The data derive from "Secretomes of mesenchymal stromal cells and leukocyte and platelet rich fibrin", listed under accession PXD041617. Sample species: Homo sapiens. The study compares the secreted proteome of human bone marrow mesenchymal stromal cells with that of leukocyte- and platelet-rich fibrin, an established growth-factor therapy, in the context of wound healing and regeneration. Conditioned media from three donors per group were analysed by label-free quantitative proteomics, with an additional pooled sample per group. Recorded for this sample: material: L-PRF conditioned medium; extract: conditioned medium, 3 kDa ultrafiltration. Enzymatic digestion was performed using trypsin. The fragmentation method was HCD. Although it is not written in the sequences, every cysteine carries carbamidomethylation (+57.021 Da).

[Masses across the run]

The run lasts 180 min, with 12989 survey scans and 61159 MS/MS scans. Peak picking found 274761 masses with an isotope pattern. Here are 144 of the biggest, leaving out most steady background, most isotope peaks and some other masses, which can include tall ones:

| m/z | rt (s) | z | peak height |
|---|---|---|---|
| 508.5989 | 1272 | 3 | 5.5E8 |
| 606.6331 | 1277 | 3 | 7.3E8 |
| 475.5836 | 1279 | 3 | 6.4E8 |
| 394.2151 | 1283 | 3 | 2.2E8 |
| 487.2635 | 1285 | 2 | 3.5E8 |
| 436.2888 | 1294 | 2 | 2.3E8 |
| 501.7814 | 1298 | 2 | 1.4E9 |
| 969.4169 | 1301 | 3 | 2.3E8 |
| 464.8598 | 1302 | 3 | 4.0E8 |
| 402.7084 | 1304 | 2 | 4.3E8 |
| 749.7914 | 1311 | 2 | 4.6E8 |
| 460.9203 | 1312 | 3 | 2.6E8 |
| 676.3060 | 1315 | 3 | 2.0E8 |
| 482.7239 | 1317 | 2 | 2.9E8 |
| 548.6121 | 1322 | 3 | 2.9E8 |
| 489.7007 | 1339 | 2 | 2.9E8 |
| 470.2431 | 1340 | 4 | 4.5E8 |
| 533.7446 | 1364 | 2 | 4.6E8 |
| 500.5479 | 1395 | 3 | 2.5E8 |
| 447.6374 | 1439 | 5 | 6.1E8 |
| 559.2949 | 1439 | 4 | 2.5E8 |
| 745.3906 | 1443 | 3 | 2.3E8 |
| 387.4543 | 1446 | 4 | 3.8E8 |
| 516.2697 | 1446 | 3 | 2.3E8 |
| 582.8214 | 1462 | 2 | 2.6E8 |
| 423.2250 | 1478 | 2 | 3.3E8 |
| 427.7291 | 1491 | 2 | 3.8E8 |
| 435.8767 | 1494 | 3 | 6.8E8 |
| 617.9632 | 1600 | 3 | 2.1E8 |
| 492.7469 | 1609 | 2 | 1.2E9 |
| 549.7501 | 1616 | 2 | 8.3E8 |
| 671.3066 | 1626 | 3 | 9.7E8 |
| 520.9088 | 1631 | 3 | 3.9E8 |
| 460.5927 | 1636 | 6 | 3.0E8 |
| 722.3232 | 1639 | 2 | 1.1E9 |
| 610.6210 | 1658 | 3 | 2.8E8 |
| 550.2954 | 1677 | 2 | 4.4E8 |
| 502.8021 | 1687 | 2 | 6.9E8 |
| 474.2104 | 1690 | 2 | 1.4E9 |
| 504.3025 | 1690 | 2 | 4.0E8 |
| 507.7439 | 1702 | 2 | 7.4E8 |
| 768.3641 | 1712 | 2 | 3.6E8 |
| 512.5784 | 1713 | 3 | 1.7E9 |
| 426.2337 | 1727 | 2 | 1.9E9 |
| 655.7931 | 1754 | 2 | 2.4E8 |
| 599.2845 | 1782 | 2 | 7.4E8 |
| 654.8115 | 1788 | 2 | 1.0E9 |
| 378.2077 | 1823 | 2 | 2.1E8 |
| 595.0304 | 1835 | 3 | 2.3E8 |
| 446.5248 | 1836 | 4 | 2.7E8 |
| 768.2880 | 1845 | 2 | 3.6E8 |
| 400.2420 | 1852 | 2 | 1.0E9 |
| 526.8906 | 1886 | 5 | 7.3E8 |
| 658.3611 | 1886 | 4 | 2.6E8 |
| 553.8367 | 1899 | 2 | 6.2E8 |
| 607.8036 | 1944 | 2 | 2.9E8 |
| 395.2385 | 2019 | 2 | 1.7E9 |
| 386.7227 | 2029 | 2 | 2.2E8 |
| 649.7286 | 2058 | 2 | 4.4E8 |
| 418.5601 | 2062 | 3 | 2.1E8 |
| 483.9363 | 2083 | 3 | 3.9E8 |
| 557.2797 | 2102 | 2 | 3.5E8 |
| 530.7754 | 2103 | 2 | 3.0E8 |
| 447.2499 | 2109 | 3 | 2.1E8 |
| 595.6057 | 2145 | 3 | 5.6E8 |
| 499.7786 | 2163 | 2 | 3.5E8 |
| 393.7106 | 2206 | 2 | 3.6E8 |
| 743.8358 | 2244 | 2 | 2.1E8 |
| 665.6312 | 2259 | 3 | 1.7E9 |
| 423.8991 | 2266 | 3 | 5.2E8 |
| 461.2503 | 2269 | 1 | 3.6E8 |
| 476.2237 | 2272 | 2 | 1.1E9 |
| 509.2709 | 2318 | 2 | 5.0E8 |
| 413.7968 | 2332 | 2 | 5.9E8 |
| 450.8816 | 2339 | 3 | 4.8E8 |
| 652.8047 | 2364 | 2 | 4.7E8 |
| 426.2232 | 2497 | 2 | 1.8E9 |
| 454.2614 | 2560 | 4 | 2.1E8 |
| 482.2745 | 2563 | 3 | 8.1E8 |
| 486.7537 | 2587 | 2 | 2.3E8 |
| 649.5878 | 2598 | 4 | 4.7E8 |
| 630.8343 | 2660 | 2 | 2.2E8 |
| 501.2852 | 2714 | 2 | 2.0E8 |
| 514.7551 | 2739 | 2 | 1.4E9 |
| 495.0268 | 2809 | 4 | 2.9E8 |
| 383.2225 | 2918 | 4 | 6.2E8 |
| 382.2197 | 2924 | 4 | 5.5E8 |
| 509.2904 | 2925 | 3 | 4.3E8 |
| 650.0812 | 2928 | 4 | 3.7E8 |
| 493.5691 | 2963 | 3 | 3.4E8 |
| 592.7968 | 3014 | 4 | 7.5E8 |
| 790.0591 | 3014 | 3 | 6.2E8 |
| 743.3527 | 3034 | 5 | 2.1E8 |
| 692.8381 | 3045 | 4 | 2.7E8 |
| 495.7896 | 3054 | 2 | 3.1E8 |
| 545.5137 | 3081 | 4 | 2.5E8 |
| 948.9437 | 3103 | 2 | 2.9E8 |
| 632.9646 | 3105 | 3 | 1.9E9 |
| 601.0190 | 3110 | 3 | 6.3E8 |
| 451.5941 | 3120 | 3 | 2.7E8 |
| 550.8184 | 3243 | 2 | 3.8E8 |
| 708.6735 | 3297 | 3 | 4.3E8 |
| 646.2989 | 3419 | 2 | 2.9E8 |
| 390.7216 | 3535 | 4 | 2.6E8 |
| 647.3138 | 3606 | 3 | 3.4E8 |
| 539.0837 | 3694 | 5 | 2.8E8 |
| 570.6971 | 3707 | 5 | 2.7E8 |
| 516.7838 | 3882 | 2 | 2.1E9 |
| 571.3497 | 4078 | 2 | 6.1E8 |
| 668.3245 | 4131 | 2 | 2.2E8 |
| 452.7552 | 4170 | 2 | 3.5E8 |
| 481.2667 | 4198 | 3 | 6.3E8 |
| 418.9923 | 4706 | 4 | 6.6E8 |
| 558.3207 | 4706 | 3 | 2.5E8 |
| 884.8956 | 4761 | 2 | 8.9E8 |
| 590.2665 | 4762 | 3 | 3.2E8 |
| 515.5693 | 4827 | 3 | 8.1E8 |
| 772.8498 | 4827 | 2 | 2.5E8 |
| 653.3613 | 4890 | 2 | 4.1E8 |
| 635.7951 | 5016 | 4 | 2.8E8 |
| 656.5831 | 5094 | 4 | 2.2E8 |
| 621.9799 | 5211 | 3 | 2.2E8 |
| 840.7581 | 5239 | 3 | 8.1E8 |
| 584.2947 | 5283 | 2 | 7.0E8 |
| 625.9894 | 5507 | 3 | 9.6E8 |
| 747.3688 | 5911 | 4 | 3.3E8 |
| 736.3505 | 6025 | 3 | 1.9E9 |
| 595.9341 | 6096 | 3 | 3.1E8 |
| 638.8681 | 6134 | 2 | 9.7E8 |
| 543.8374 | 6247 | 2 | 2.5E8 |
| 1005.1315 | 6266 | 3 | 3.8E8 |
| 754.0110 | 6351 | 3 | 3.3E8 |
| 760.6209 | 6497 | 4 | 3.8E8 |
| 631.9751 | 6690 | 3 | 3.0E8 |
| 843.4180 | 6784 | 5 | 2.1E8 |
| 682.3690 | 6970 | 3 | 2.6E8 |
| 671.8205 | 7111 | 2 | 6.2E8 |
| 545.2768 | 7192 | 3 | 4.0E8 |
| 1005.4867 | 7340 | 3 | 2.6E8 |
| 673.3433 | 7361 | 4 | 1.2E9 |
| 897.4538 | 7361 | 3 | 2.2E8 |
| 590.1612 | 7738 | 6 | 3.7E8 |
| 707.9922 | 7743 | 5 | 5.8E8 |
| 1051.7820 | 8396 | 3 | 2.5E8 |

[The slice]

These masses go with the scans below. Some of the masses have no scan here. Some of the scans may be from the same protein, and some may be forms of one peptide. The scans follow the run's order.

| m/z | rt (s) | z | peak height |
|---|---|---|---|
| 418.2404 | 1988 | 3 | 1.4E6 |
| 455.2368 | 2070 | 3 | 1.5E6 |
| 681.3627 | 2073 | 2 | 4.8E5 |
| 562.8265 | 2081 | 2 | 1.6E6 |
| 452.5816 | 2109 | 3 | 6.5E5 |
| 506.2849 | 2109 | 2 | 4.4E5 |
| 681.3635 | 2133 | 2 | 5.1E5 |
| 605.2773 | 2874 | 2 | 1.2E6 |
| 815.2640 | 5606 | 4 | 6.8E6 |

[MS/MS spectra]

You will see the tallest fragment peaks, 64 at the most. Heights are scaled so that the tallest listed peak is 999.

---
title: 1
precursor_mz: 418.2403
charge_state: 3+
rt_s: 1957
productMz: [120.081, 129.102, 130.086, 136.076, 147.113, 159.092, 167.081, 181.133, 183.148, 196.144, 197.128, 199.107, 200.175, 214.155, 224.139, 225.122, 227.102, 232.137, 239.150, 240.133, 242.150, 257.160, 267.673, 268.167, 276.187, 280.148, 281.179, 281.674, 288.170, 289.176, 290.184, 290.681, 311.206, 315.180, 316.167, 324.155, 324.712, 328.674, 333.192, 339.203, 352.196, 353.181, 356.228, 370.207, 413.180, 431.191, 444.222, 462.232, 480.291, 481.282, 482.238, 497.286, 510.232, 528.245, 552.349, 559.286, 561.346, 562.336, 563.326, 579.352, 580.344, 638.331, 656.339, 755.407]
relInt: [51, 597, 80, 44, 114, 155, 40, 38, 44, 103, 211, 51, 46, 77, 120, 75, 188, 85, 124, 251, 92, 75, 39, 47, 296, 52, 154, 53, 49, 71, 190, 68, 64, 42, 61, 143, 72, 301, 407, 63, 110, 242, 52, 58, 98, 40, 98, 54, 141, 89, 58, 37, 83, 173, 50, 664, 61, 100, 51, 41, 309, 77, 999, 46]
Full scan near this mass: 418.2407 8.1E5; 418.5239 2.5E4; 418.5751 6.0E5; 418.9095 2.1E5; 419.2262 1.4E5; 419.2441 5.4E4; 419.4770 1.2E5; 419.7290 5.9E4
Peak labels: 147.113 (y1), 333.192 (y2), 462.232 (y3), 559.286 (y4), 280.148 (y4 2+), 656.339 (y5), 328.674 (y5 2+), 755.407 (y6), 242.150 (b2), 370.207 (b3), 129.102 (y1-H2O), 130.086 (y1-NH3), 315.180 (y2-H2O), 316.167 (y2-NH3), 444.222 (y3-H2O), 638.331 (y5-H2O), 224.139 (b2-H2O), 225.122 (b2-NH3), 352.196 (b3-H2O), 353.181 (b3-NH3), 480.291 (b4-H2O), 580.344 (b5-NH3), 290.184 (b5-H2O 2+), 339.203 (b6-NH3 2+), 214.155 (a2), 197.128 (internal-VP), 199.107 (internal-PE-CO), 227.102 (internal-PE), 257.160 (internal-QK), 324.155 (internal-PPE), 356.228 (internal-QKV), 413.180 (internal-PEW), 510.232 (internal-PPEW), 159.092 (W immonium)
Rank 1: QLQKVPPEWK [very strong, 99%]

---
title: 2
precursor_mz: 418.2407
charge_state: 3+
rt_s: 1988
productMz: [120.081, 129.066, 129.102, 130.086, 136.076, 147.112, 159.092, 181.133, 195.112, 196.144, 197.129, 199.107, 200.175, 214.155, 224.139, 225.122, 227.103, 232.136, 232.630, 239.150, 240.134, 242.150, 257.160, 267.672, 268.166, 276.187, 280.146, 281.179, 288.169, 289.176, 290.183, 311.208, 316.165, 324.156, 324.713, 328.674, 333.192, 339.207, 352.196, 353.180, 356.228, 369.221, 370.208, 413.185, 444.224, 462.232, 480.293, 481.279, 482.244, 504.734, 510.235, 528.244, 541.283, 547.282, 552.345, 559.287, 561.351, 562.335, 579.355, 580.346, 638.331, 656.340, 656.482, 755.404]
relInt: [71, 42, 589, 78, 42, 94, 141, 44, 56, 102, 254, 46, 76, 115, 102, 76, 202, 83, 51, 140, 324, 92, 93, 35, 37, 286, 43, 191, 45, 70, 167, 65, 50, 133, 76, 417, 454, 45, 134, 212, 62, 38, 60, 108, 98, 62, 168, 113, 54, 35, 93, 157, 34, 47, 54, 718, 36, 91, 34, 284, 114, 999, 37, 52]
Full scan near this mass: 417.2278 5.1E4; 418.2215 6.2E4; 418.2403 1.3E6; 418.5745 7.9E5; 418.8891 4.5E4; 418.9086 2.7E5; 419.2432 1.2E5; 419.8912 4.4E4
The same precursor as scan 1. The peaks in common include scan 1's y1, y2, y3, y4, y4 2+, y5, y5 2+ and y6.
Peak labels: 147.112 (y1), 333.192 (y2), 462.232 (y3), 559.287 (y4), 280.146 (y4 2+), 656.340 (y5), 328.674 (y5 2+), 755.404 (y6), 242.150 (b2), 370.208 (b3), 129.102 (y1-H2O), 130.086 (y1-NH3), 316.165 (y2-NH3), 444.224 (y3-H2O), 638.331 (y5-H2O), 224.139 (b2-H2O), 225.122 (b2-NH3), 352.196 (b3-H2O), 353.180 (b3-NH3), 480.293 (b4-H2O), 481.279 (b4-NH3), 579.355 (b5-H2O), 580.346 (b5-NH3), 290.183 (b5-H2O 2+), 214.155 (a2), 195.112 (internal-PP), 197.129 (internal-VP), 199.107 (internal-PE-CO), 227.103 (internal-PE), 257.160 (internal-QK), 324.156 (internal-PPE), 356.228 (internal-QKV), 510.235 (internal-PPEW), 159.092 (W immonium)
Rank 1: QLQKVPPEWK [very strong, 99%]

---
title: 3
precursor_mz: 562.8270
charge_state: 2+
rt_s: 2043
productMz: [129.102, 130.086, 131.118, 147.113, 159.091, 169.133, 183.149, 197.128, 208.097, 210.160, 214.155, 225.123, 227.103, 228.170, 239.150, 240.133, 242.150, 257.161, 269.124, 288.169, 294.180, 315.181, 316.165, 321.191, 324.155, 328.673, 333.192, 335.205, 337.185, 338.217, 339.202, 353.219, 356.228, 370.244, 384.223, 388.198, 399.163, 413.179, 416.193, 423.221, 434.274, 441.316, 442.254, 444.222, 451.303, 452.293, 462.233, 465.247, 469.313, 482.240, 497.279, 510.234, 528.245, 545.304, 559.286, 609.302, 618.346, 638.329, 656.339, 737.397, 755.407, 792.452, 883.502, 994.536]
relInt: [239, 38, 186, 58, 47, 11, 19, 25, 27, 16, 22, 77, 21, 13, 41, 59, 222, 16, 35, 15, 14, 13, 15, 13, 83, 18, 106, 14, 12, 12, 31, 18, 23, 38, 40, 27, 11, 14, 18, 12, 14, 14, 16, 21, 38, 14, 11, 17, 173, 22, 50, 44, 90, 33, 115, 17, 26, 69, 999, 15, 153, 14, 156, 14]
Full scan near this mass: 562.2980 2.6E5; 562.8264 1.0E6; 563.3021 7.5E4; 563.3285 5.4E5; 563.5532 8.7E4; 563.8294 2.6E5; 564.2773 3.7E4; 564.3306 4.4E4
Relative to scan 1, the neutral mass is about 128.06 Da lighter. Shared peaks include scan 1's y1, y2, y3, y4, y5, y5 2+ and y6. Shifted by that mass: that scan's b3 to 242.150 (b2 here).
Peak labels: 147.113 (y1), 333.192 (y2), 462.233 (y3), 559.286 (y4), 656.339 (y5), 328.673 (y5 2+), 755.407 (y6), 883.502 (y7), 442.254 (y7 2+), 242.150 (b2), 370.244 (b3), 469.313 (b4), 792.452 (b7), 129.102 (y1-H2O), 130.086 (y1-NH3), 315.181 (y2-H2O), 316.165 (y2-NH3), 444.222 (y3-H2O), 638.329 (y5-H2O), 737.397 (y6-H2O), 994.536 (y8-NH3), 497.279 (y8-H2O 2+), 225.123 (b2-NH3), 353.219 (b3-NH3), 451.303 (b4-H2O), 214.155 (a2), 441.316 (a4), 169.133 (internal-VP-CO), 197.128 (internal-VP), 227.103 (internal-PE), 228.170 (internal-KV), 257.161 (internal-QK), 294.180 (internal-VPP), 324.155 (internal-PPE), 356.228 (internal-QKV), 413.179 (internal-PEW), 423.221 (internal-VPPE), 510.234 (internal-PPEW), 159.091 (W immonium)
Rank 1: LQKVPPEWK [very strong, 99%]

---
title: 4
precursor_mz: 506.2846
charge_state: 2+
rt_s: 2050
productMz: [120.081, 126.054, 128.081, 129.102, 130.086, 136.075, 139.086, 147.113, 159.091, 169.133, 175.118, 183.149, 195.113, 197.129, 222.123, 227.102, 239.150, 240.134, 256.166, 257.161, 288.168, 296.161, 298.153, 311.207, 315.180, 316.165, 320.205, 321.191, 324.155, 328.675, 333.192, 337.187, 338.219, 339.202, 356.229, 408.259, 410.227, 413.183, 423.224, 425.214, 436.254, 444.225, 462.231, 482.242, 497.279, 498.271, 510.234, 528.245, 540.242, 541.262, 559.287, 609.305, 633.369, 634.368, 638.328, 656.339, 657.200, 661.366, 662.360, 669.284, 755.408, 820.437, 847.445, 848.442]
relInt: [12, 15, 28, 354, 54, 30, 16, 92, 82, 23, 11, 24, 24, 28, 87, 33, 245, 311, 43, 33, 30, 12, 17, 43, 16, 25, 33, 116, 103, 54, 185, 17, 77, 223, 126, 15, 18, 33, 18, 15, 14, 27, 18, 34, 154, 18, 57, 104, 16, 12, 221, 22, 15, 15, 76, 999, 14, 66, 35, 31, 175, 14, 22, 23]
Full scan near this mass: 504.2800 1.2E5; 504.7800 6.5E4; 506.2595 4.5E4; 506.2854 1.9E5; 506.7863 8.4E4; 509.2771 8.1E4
Against scan 3, this peptide measures about 113.08 Da lighter. The peaks in common include scan 3's y1, y2, y3, y4, y5, y5 2+ and y6. Moved by the same mass: that scan's b3 to 257.161 (b2 here), b4 to 356.229 (b3 here).
Peak labels: 147.113 (y1), 333.192 (y2), 462.231 (y3), 559.287 (y4), 656.339 (y5), 328.675 (y5 2+), 755.408 (y6), 257.161 (b2), 356.229 (b3), 129.102 (y1-H2O), 130.086 (y1-NH3), 315.180 (y2-H2O), 316.165 (y2-NH3), 444.225 (y3-H2O), 638.328 (y5-H2O), 239.150 (b2-H2O), 240.134 (b2-NH3), 338.219 (b3-H2O), 339.202 (b3-NH3), 436.254 (b4-NH3), 661.366 (b6-H2O), 847.445 (b7-H2O), 497.279 (p-H2O 2+), 169.133 (internal-VP-CO), 195.113 (internal-PP), 197.129 (internal-VP), 227.102 (internal-PE), 324.155 (internal-PPE), 413.183 (internal-PEW), 423.224 (internal-VPPE), 510.234 (internal-PPEW), 159.091 (W immonium), 848.442 (b7-H2O isotope)
Rank 1: QKVPPEWK [very strong, 99%]

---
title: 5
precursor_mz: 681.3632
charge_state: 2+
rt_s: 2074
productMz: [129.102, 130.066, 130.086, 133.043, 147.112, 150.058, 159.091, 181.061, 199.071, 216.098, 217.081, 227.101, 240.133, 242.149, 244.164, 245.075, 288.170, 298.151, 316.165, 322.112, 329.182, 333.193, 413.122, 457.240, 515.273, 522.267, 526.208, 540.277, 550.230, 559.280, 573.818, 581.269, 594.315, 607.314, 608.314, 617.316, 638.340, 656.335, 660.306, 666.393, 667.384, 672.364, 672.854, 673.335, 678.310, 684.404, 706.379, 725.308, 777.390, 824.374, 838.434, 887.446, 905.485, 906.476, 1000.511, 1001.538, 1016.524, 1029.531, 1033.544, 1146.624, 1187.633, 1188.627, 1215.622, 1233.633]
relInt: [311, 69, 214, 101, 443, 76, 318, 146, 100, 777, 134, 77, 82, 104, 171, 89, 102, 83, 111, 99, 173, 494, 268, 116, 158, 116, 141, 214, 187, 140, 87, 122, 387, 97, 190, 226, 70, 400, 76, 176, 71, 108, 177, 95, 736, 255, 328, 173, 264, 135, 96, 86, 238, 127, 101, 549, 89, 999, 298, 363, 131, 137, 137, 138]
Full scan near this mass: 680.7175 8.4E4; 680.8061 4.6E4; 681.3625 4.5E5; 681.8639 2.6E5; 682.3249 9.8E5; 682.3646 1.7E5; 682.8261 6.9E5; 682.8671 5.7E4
Compared with scan 3, this peptide measures about 237.07 Da heavier. The peaks in common include that scan's y1 and y2. Moved by the same mass: that scan's b7 to 1029.531 (b9 here).
Peak labels: 147.112 (y1), 333.193 (y2), 581.269 (y4), 777.390 (y6), 905.485 (y7), 1033.544 (y8), 1146.624 (y9), 573.818 (y9 2+), 216.098 (b2), 329.182 (b3), 457.240 (b4), 684.404 (b6), 1029.531 (b9), 515.273 (b9 2+), 1215.622 (b10), 608.314 (b10 2+), 129.102 (y1-H2O), 130.086 (y1-NH3), 316.165 (y2-NH3), 660.306 (y5-H2O), 1016.524 (y8-NH3), 199.071 (b2-NH3), 666.393 (b6-H2O), 667.384 (b6-NH3), 1001.538 (a9), 672.364 (p-H2O 2+), 672.854 (p-NH3 2+), 242.149 (internal-QL), 159.091 (W immonium)
Rank 1: SQLQKVPPEWK plus a sodium ion in place of a proton (+21.982 Da), site not determined [strong, 90%]

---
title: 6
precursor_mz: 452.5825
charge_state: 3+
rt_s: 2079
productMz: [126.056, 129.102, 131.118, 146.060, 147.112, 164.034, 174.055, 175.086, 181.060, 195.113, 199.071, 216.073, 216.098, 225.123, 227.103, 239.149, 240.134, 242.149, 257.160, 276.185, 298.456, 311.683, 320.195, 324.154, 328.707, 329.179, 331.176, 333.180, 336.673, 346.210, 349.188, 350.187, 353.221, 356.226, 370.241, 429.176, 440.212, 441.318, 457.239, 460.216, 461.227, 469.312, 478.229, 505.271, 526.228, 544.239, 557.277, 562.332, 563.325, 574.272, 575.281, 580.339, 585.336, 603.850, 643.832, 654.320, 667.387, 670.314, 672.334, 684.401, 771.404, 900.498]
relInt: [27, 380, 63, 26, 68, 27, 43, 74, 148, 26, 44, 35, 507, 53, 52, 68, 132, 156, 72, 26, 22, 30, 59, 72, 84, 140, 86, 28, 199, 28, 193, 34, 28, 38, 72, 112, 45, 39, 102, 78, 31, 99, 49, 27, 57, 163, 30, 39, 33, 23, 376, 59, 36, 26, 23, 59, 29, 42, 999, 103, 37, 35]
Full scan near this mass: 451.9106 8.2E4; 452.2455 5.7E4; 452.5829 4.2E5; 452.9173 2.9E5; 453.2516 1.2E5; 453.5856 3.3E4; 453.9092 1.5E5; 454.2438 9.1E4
Compared with scan 5, the neutral mass is about 5.99 Da lighter. The peaks in common include scan 5's b2, b3, b4, b6 and y1. Shifted by that mass: scan 5's y4 to 575.281, y6 to 771.404.
Peak labels: 147.112 (y1), 349.188 (y2), 478.229 (y3), 575.281 (y4), 672.334 (y5), 336.673 (y5 2+), 771.404 (y6), 216.098 (b2), 329.179 (b3), 457.239 (b4), 585.336 (b5), 684.401 (b6), 129.102 (y1-H2O), 331.176 (y2-H2O), 460.216 (y3-H2O), 557.277 (y4-H2O), 654.320 (y5-H2O), 505.271 (y8-H2O 2+), 199.071 (b2-NH3), 440.212 (b4-NH3), 195.113 (internal-PP), 227.103 (internal-PE), 242.149 (internal-QL), 257.160 (internal-QK), 324.154 (internal-PPE), 356.226 (internal-QKV), 429.176 (internal-PEW[+15.9949]), 469.312 (internal-LQKV), 526.228 (internal-PPEW[+15.9949])
Rank 1: SQLQKVPPEW[+15.9949]K [strong, 90%]

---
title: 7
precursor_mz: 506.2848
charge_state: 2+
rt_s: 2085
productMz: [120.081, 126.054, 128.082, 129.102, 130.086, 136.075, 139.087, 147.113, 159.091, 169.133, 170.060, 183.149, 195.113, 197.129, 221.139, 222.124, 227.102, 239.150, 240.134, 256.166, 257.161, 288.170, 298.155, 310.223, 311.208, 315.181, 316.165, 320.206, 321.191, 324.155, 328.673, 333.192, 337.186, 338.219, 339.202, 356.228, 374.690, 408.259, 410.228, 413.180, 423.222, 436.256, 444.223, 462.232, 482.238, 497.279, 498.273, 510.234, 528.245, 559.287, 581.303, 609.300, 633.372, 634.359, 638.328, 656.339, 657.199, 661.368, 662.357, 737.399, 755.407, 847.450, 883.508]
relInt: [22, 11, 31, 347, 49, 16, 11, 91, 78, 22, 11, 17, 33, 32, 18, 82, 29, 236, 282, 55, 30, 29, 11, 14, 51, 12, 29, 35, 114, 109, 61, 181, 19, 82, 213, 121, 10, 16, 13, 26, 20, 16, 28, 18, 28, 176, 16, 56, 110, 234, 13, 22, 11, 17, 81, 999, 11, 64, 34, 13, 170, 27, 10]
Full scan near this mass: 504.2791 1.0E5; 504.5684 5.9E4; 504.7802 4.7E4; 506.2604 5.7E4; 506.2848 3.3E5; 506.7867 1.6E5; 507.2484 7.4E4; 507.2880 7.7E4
Same precursor as scan 4. Recurring here: that scan's b3, y1, y2, y3, y4, y5, y5 2+ and y6.
Peak labels: 147.113 (y1), 333.192 (y2), 462.232 (y3), 559.287 (y4), 656.339 (y5), 328.673 (y5 2+), 755.407 (y6), 883.508 (y7), 257.161 (b2), 356.228 (b3), 129.102 (y1-H2O), 130.086 (y1-NH3), 315.181 (y2-H2O), 316.165 (y2-NH3), 444.223 (y3-H2O), 638.328 (y5-H2O), 737.399 (y6-H2O), 239.150 (b2-H2O), 240.134 (b2-NH3), 338.219 (b3-H2O), 339.202 (b3-NH3), 436.256 (b4-NH3), 661.368 (b6-H2O), 847.450 (b7-H2O), 497.279 (p-H2O 2+), 169.133 (internal-VP-CO), 195.113 (internal-PP), 197.129 (internal-VP), 227.102 (internal-PE), 324.155 (internal-PPE), 413.180 (internal-PEW), 423.222 (internal-VPPE), 510.234 (internal-PPEW), 159.091 (W immonium)
Rank 1: QKVPPEWK [very strong, 99%]

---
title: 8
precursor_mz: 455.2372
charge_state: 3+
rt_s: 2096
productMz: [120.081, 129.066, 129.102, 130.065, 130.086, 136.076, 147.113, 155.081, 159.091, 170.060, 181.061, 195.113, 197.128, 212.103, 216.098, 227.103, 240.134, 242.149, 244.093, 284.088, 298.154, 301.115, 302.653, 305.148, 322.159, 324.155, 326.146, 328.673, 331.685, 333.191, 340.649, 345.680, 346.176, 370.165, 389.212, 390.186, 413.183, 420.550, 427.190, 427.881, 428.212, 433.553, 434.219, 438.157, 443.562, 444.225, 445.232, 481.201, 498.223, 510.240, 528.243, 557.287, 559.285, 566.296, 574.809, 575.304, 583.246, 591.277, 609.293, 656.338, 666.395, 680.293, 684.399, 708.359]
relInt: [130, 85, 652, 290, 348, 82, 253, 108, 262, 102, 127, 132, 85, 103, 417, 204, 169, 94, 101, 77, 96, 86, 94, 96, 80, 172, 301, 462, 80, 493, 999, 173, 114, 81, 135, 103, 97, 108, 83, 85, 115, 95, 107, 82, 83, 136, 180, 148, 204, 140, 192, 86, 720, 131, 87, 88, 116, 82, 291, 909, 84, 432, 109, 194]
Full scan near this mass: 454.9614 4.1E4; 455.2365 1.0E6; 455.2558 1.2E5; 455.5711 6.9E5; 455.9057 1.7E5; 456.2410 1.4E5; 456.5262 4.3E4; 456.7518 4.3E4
Against scan 5, the neutral mass is about 1.98 Da heavier. Shared peaks include scan 5's b2, b6, y1 and y2. Moved by the same mass, divided by the ion's charge: scan 5's b10 2+ to 609.293, y4 to 583.246, y9 2+ to 574.809.
Peak labels: 147.113 (y1), 333.191 (y2), 583.246 (y4), 680.293 (y5), 340.649 (y5 2+), 390.186 (y6 2+), 574.809 (y9 2+), 216.098 (b2), 684.399 (b6), 609.293 (b10 2+), 129.102 (y1-H2O), 130.086 (y1-NH3), 445.232 (y7-H2O 2+), 566.296 (y9-NH3 2+), 666.395 (b6-H2O), 159.091 (W immonium)
Rank 1: SQLQKVPPEWK and an aluminium ion in place of three protons (+23.958 Da), position not fixed by the fragments [strong, 90%]

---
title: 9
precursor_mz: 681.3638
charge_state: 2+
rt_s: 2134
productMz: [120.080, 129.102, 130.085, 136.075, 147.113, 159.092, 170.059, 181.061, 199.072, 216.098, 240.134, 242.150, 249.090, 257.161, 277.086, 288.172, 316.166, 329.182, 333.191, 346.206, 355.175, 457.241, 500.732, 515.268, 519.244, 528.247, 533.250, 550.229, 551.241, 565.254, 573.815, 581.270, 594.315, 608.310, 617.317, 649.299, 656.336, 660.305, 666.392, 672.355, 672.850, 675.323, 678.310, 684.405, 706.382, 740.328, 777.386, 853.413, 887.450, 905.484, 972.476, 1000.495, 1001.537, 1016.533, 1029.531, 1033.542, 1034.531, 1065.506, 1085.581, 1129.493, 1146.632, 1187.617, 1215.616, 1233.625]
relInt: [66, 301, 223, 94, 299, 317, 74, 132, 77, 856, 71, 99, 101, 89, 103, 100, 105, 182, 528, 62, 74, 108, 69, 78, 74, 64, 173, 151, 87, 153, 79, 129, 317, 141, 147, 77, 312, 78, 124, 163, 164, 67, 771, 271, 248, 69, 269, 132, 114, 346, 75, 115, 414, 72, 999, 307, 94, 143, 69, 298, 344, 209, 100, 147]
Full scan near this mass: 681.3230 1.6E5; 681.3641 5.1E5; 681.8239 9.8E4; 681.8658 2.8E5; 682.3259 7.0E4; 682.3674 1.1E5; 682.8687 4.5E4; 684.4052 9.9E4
Same precursor as scan 5. The peaks in common include scan 5's y1, y2, y4, y6, y7, y8, y9 and y9 2+.
Peak labels: 147.113 (y1), 333.191 (y2), 581.270 (y4), 777.386 (y6), 905.484 (y7), 1033.542 (y8), 1146.632 (y9), 573.815 (y9 2+), 216.098 (b2), 329.182 (b3), 457.241 (b4), 684.405 (b6), 1029.531 (b9), 515.268 (b9 2+), 1215.616 (b10), 608.310 (b10 2+), 129.102 (y1-H2O), 130.085 (y1-NH3), 316.166 (y2-NH3), 660.305 (y5-H2O), 199.072 (b2-NH3), 666.392 (b6-H2O), 1001.537 (a9), 1187.617 (a10), 672.355 (p-H2O 2+), 672.850 (p-NH3 2+), 242.150 (internal-QL), 257.161 (internal-QK), 159.092 (W immonium)
Rank 1: SQLQKVPPEWK and a sodium ion in place of a proton (+21.982 Da), position not fixed by the fragments [strong, 90%]

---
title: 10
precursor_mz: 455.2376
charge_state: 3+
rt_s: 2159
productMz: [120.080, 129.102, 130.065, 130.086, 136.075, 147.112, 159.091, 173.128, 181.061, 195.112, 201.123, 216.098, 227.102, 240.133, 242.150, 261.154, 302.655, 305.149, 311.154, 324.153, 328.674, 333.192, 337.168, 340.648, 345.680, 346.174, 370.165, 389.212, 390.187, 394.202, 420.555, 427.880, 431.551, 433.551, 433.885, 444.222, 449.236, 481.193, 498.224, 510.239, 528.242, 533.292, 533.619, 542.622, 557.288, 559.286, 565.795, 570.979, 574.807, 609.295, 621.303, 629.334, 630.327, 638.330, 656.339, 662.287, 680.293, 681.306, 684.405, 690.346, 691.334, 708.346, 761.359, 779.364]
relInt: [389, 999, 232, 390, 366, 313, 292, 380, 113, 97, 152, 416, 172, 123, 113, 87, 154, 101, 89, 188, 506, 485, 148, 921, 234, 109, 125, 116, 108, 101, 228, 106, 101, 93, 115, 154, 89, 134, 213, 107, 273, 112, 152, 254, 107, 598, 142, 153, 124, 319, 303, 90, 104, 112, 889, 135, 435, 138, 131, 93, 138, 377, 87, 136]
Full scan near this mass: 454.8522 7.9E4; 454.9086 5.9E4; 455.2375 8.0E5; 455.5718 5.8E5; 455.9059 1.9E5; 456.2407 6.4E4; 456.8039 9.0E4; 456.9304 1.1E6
The same precursor as scan 8. The peaks in common include that scan's b6, b10 2+, y1, y2, y5, y5 2+, y6 2+ and y9 2+.
Peak labels: 147.112 (y1), 333.192 (y2), 680.293 (y5), 340.648 (y5 2+), 779.364 (y6), 390.187 (y6 2+), 574.807 (y9 2+), 216.098 (b2), 684.405 (b6), 609.295 (b10 2+), 129.102 (y1-H2O), 130.086 (y1-NH3), 662.287 (y5-H2O), 761.359 (y6-H2O), 565.795 (y9-H2O 2+), 630.327 (y10-NH3 2+), 449.236 (p-H2O 3+), 159.091 (W immonium)
Rank 1: SQLQKVPPEWK with an aluminium ion in place of three protons (+23.958 Da) (unlocalised) [strong, 90%]

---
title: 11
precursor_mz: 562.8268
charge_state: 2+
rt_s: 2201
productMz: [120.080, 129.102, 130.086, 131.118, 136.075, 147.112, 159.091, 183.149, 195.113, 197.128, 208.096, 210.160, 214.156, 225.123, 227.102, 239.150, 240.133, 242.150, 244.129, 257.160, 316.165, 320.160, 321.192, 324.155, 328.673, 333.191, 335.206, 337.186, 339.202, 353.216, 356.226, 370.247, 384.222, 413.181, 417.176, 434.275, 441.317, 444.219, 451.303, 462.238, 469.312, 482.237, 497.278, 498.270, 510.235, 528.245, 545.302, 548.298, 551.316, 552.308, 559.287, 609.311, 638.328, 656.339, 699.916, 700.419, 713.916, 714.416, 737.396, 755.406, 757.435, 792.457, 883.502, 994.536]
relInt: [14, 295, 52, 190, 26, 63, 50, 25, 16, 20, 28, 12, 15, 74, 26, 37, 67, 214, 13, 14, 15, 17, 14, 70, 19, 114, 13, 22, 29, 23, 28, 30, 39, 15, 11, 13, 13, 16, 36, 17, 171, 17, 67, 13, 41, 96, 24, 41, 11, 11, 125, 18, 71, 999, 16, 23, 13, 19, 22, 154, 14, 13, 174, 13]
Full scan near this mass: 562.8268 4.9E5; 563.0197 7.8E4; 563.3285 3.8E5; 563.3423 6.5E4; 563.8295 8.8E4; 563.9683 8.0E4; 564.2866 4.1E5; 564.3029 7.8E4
Same precursor as scan 3, but 3 min later. Recurring here: scan 3's y1, y2, y3, y4, y5, y5 2+, y6 and y7.
Peak labels: 147.112 (y1), 333.191 (y2), 462.238 (y3), 559.287 (y4), 656.339 (y5), 328.673 (y5 2+), 755.406 (y6), 883.502 (y7), 242.150 (b2), 370.247 (b3), 469.312 (b4), 792.457 (b7), 129.102 (y1-H2O), 130.086 (y1-NH3), 316.165 (y2-NH3), 444.219 (y3-H2O), 638.328 (y5-H2O), 320.160 (y5-NH3 2+), 737.396 (y6-H2O), 994.536 (y8-NH3), 497.278 (y8-H2O 2+), 225.123 (b2-NH3), 353.216 (b3-NH3), 451.303 (b4-H2O), 214.156 (a2), 441.317 (a4), 195.113 (internal-PP), 197.128 (internal-VP), 227.102 (internal-PE), 257.160 (internal-QK), 324.155 (internal-PPE), 356.226 (internal-QKV), 413.181 (internal-PEW), 510.235 (internal-PPEW), 159.091 (W immonium)
Rank 1: LQKVPPEWK [very strong, 99%]

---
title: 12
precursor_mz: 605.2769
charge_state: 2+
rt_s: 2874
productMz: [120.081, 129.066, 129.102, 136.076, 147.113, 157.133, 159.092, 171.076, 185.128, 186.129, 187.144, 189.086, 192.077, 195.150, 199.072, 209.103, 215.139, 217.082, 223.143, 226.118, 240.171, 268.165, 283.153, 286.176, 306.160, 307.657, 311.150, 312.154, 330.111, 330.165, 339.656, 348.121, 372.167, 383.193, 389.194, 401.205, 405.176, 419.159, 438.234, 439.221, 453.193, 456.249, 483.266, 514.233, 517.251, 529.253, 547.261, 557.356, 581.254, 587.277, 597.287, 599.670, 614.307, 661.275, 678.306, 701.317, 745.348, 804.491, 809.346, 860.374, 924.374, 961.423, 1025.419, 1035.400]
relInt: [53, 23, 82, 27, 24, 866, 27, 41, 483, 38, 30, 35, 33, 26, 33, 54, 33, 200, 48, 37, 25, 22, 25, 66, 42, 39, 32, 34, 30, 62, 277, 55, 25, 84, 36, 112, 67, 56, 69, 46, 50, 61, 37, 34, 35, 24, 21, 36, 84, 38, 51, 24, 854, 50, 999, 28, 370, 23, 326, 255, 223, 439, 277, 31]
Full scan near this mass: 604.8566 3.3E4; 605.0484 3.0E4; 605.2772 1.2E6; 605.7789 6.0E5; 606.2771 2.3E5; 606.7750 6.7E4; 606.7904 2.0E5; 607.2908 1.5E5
Peak labels: 306.160 (y2), 453.193 (y3), 581.254 (y4), 678.306 (y5), 339.656 (y5 2+), 809.346 (y6), 405.176 (y6 2+), 924.374 (y7), 1025.419 (y8), 185.128 (b2), 286.176 (b3), 401.205 (b4), 389.194 (y3-CH4SO), 517.251 (y4-CH4SO), 614.307 (y5-CH4SO), 661.275 (y5-NH3), 307.657 (y5-CH4SO 2+), 745.348 (y6-CH4SO), 860.374 (y7-CH4SO), 961.423 (y8-CH4SO), 268.165 (b3-H2O), 383.193 (b4-H2O), 514.233 (b5-H2O), 157.133 (a2), 187.144 (internal-LT-CO), 189.086 (internal-TD-CO), 199.072 (internal-TD-H2O), 215.139 (internal-LT), 217.082 (internal-TD), 226.118 (internal-PQ), 312.154 (internal-LTD-H2O), 330.111 (internal-TDM-H2O), 330.165 (internal-LTD), 348.121 (internal-TDM), 529.253 (internal-PQM[+15.9949]R)
Rank 1: ALTDMPQM[+15.9949]RM [very strong, 98%]

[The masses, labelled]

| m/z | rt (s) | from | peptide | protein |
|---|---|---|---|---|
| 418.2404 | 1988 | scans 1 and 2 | QLQKVPPEWK | FGA |
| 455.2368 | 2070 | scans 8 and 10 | SQLQKVPPEWK plus an aluminium ion in place of three protons (+23.958 Da), site not determined | FGA |
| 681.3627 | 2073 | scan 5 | SQLQKVPPEWK plus a sodium ion in place of a proton (+21.982 Da), site not determined | FGA |
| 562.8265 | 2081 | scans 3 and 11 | LQKVPPEWK | FGA |
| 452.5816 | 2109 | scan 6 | SQLQKVPPEW[+15.9949]K | FGA |
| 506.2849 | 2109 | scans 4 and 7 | QKVPPEWK | FGA |
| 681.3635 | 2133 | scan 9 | SQLQKVPPEWK plus a sodium ion in place of a proton (+21.982 Da), site not determined | FGA |
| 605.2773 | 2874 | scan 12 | ALTDMPQM[+15.9949]RM | FGA |
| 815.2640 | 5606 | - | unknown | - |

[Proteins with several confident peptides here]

- Scans 1, 2, 3, 4, 5, 6, 7, 8, 9, 10, 11 and 12: 5 peptides of Fibrinogen alpha chain (FGA, P02671). These scans cover residues 239-259 of its 866 residues.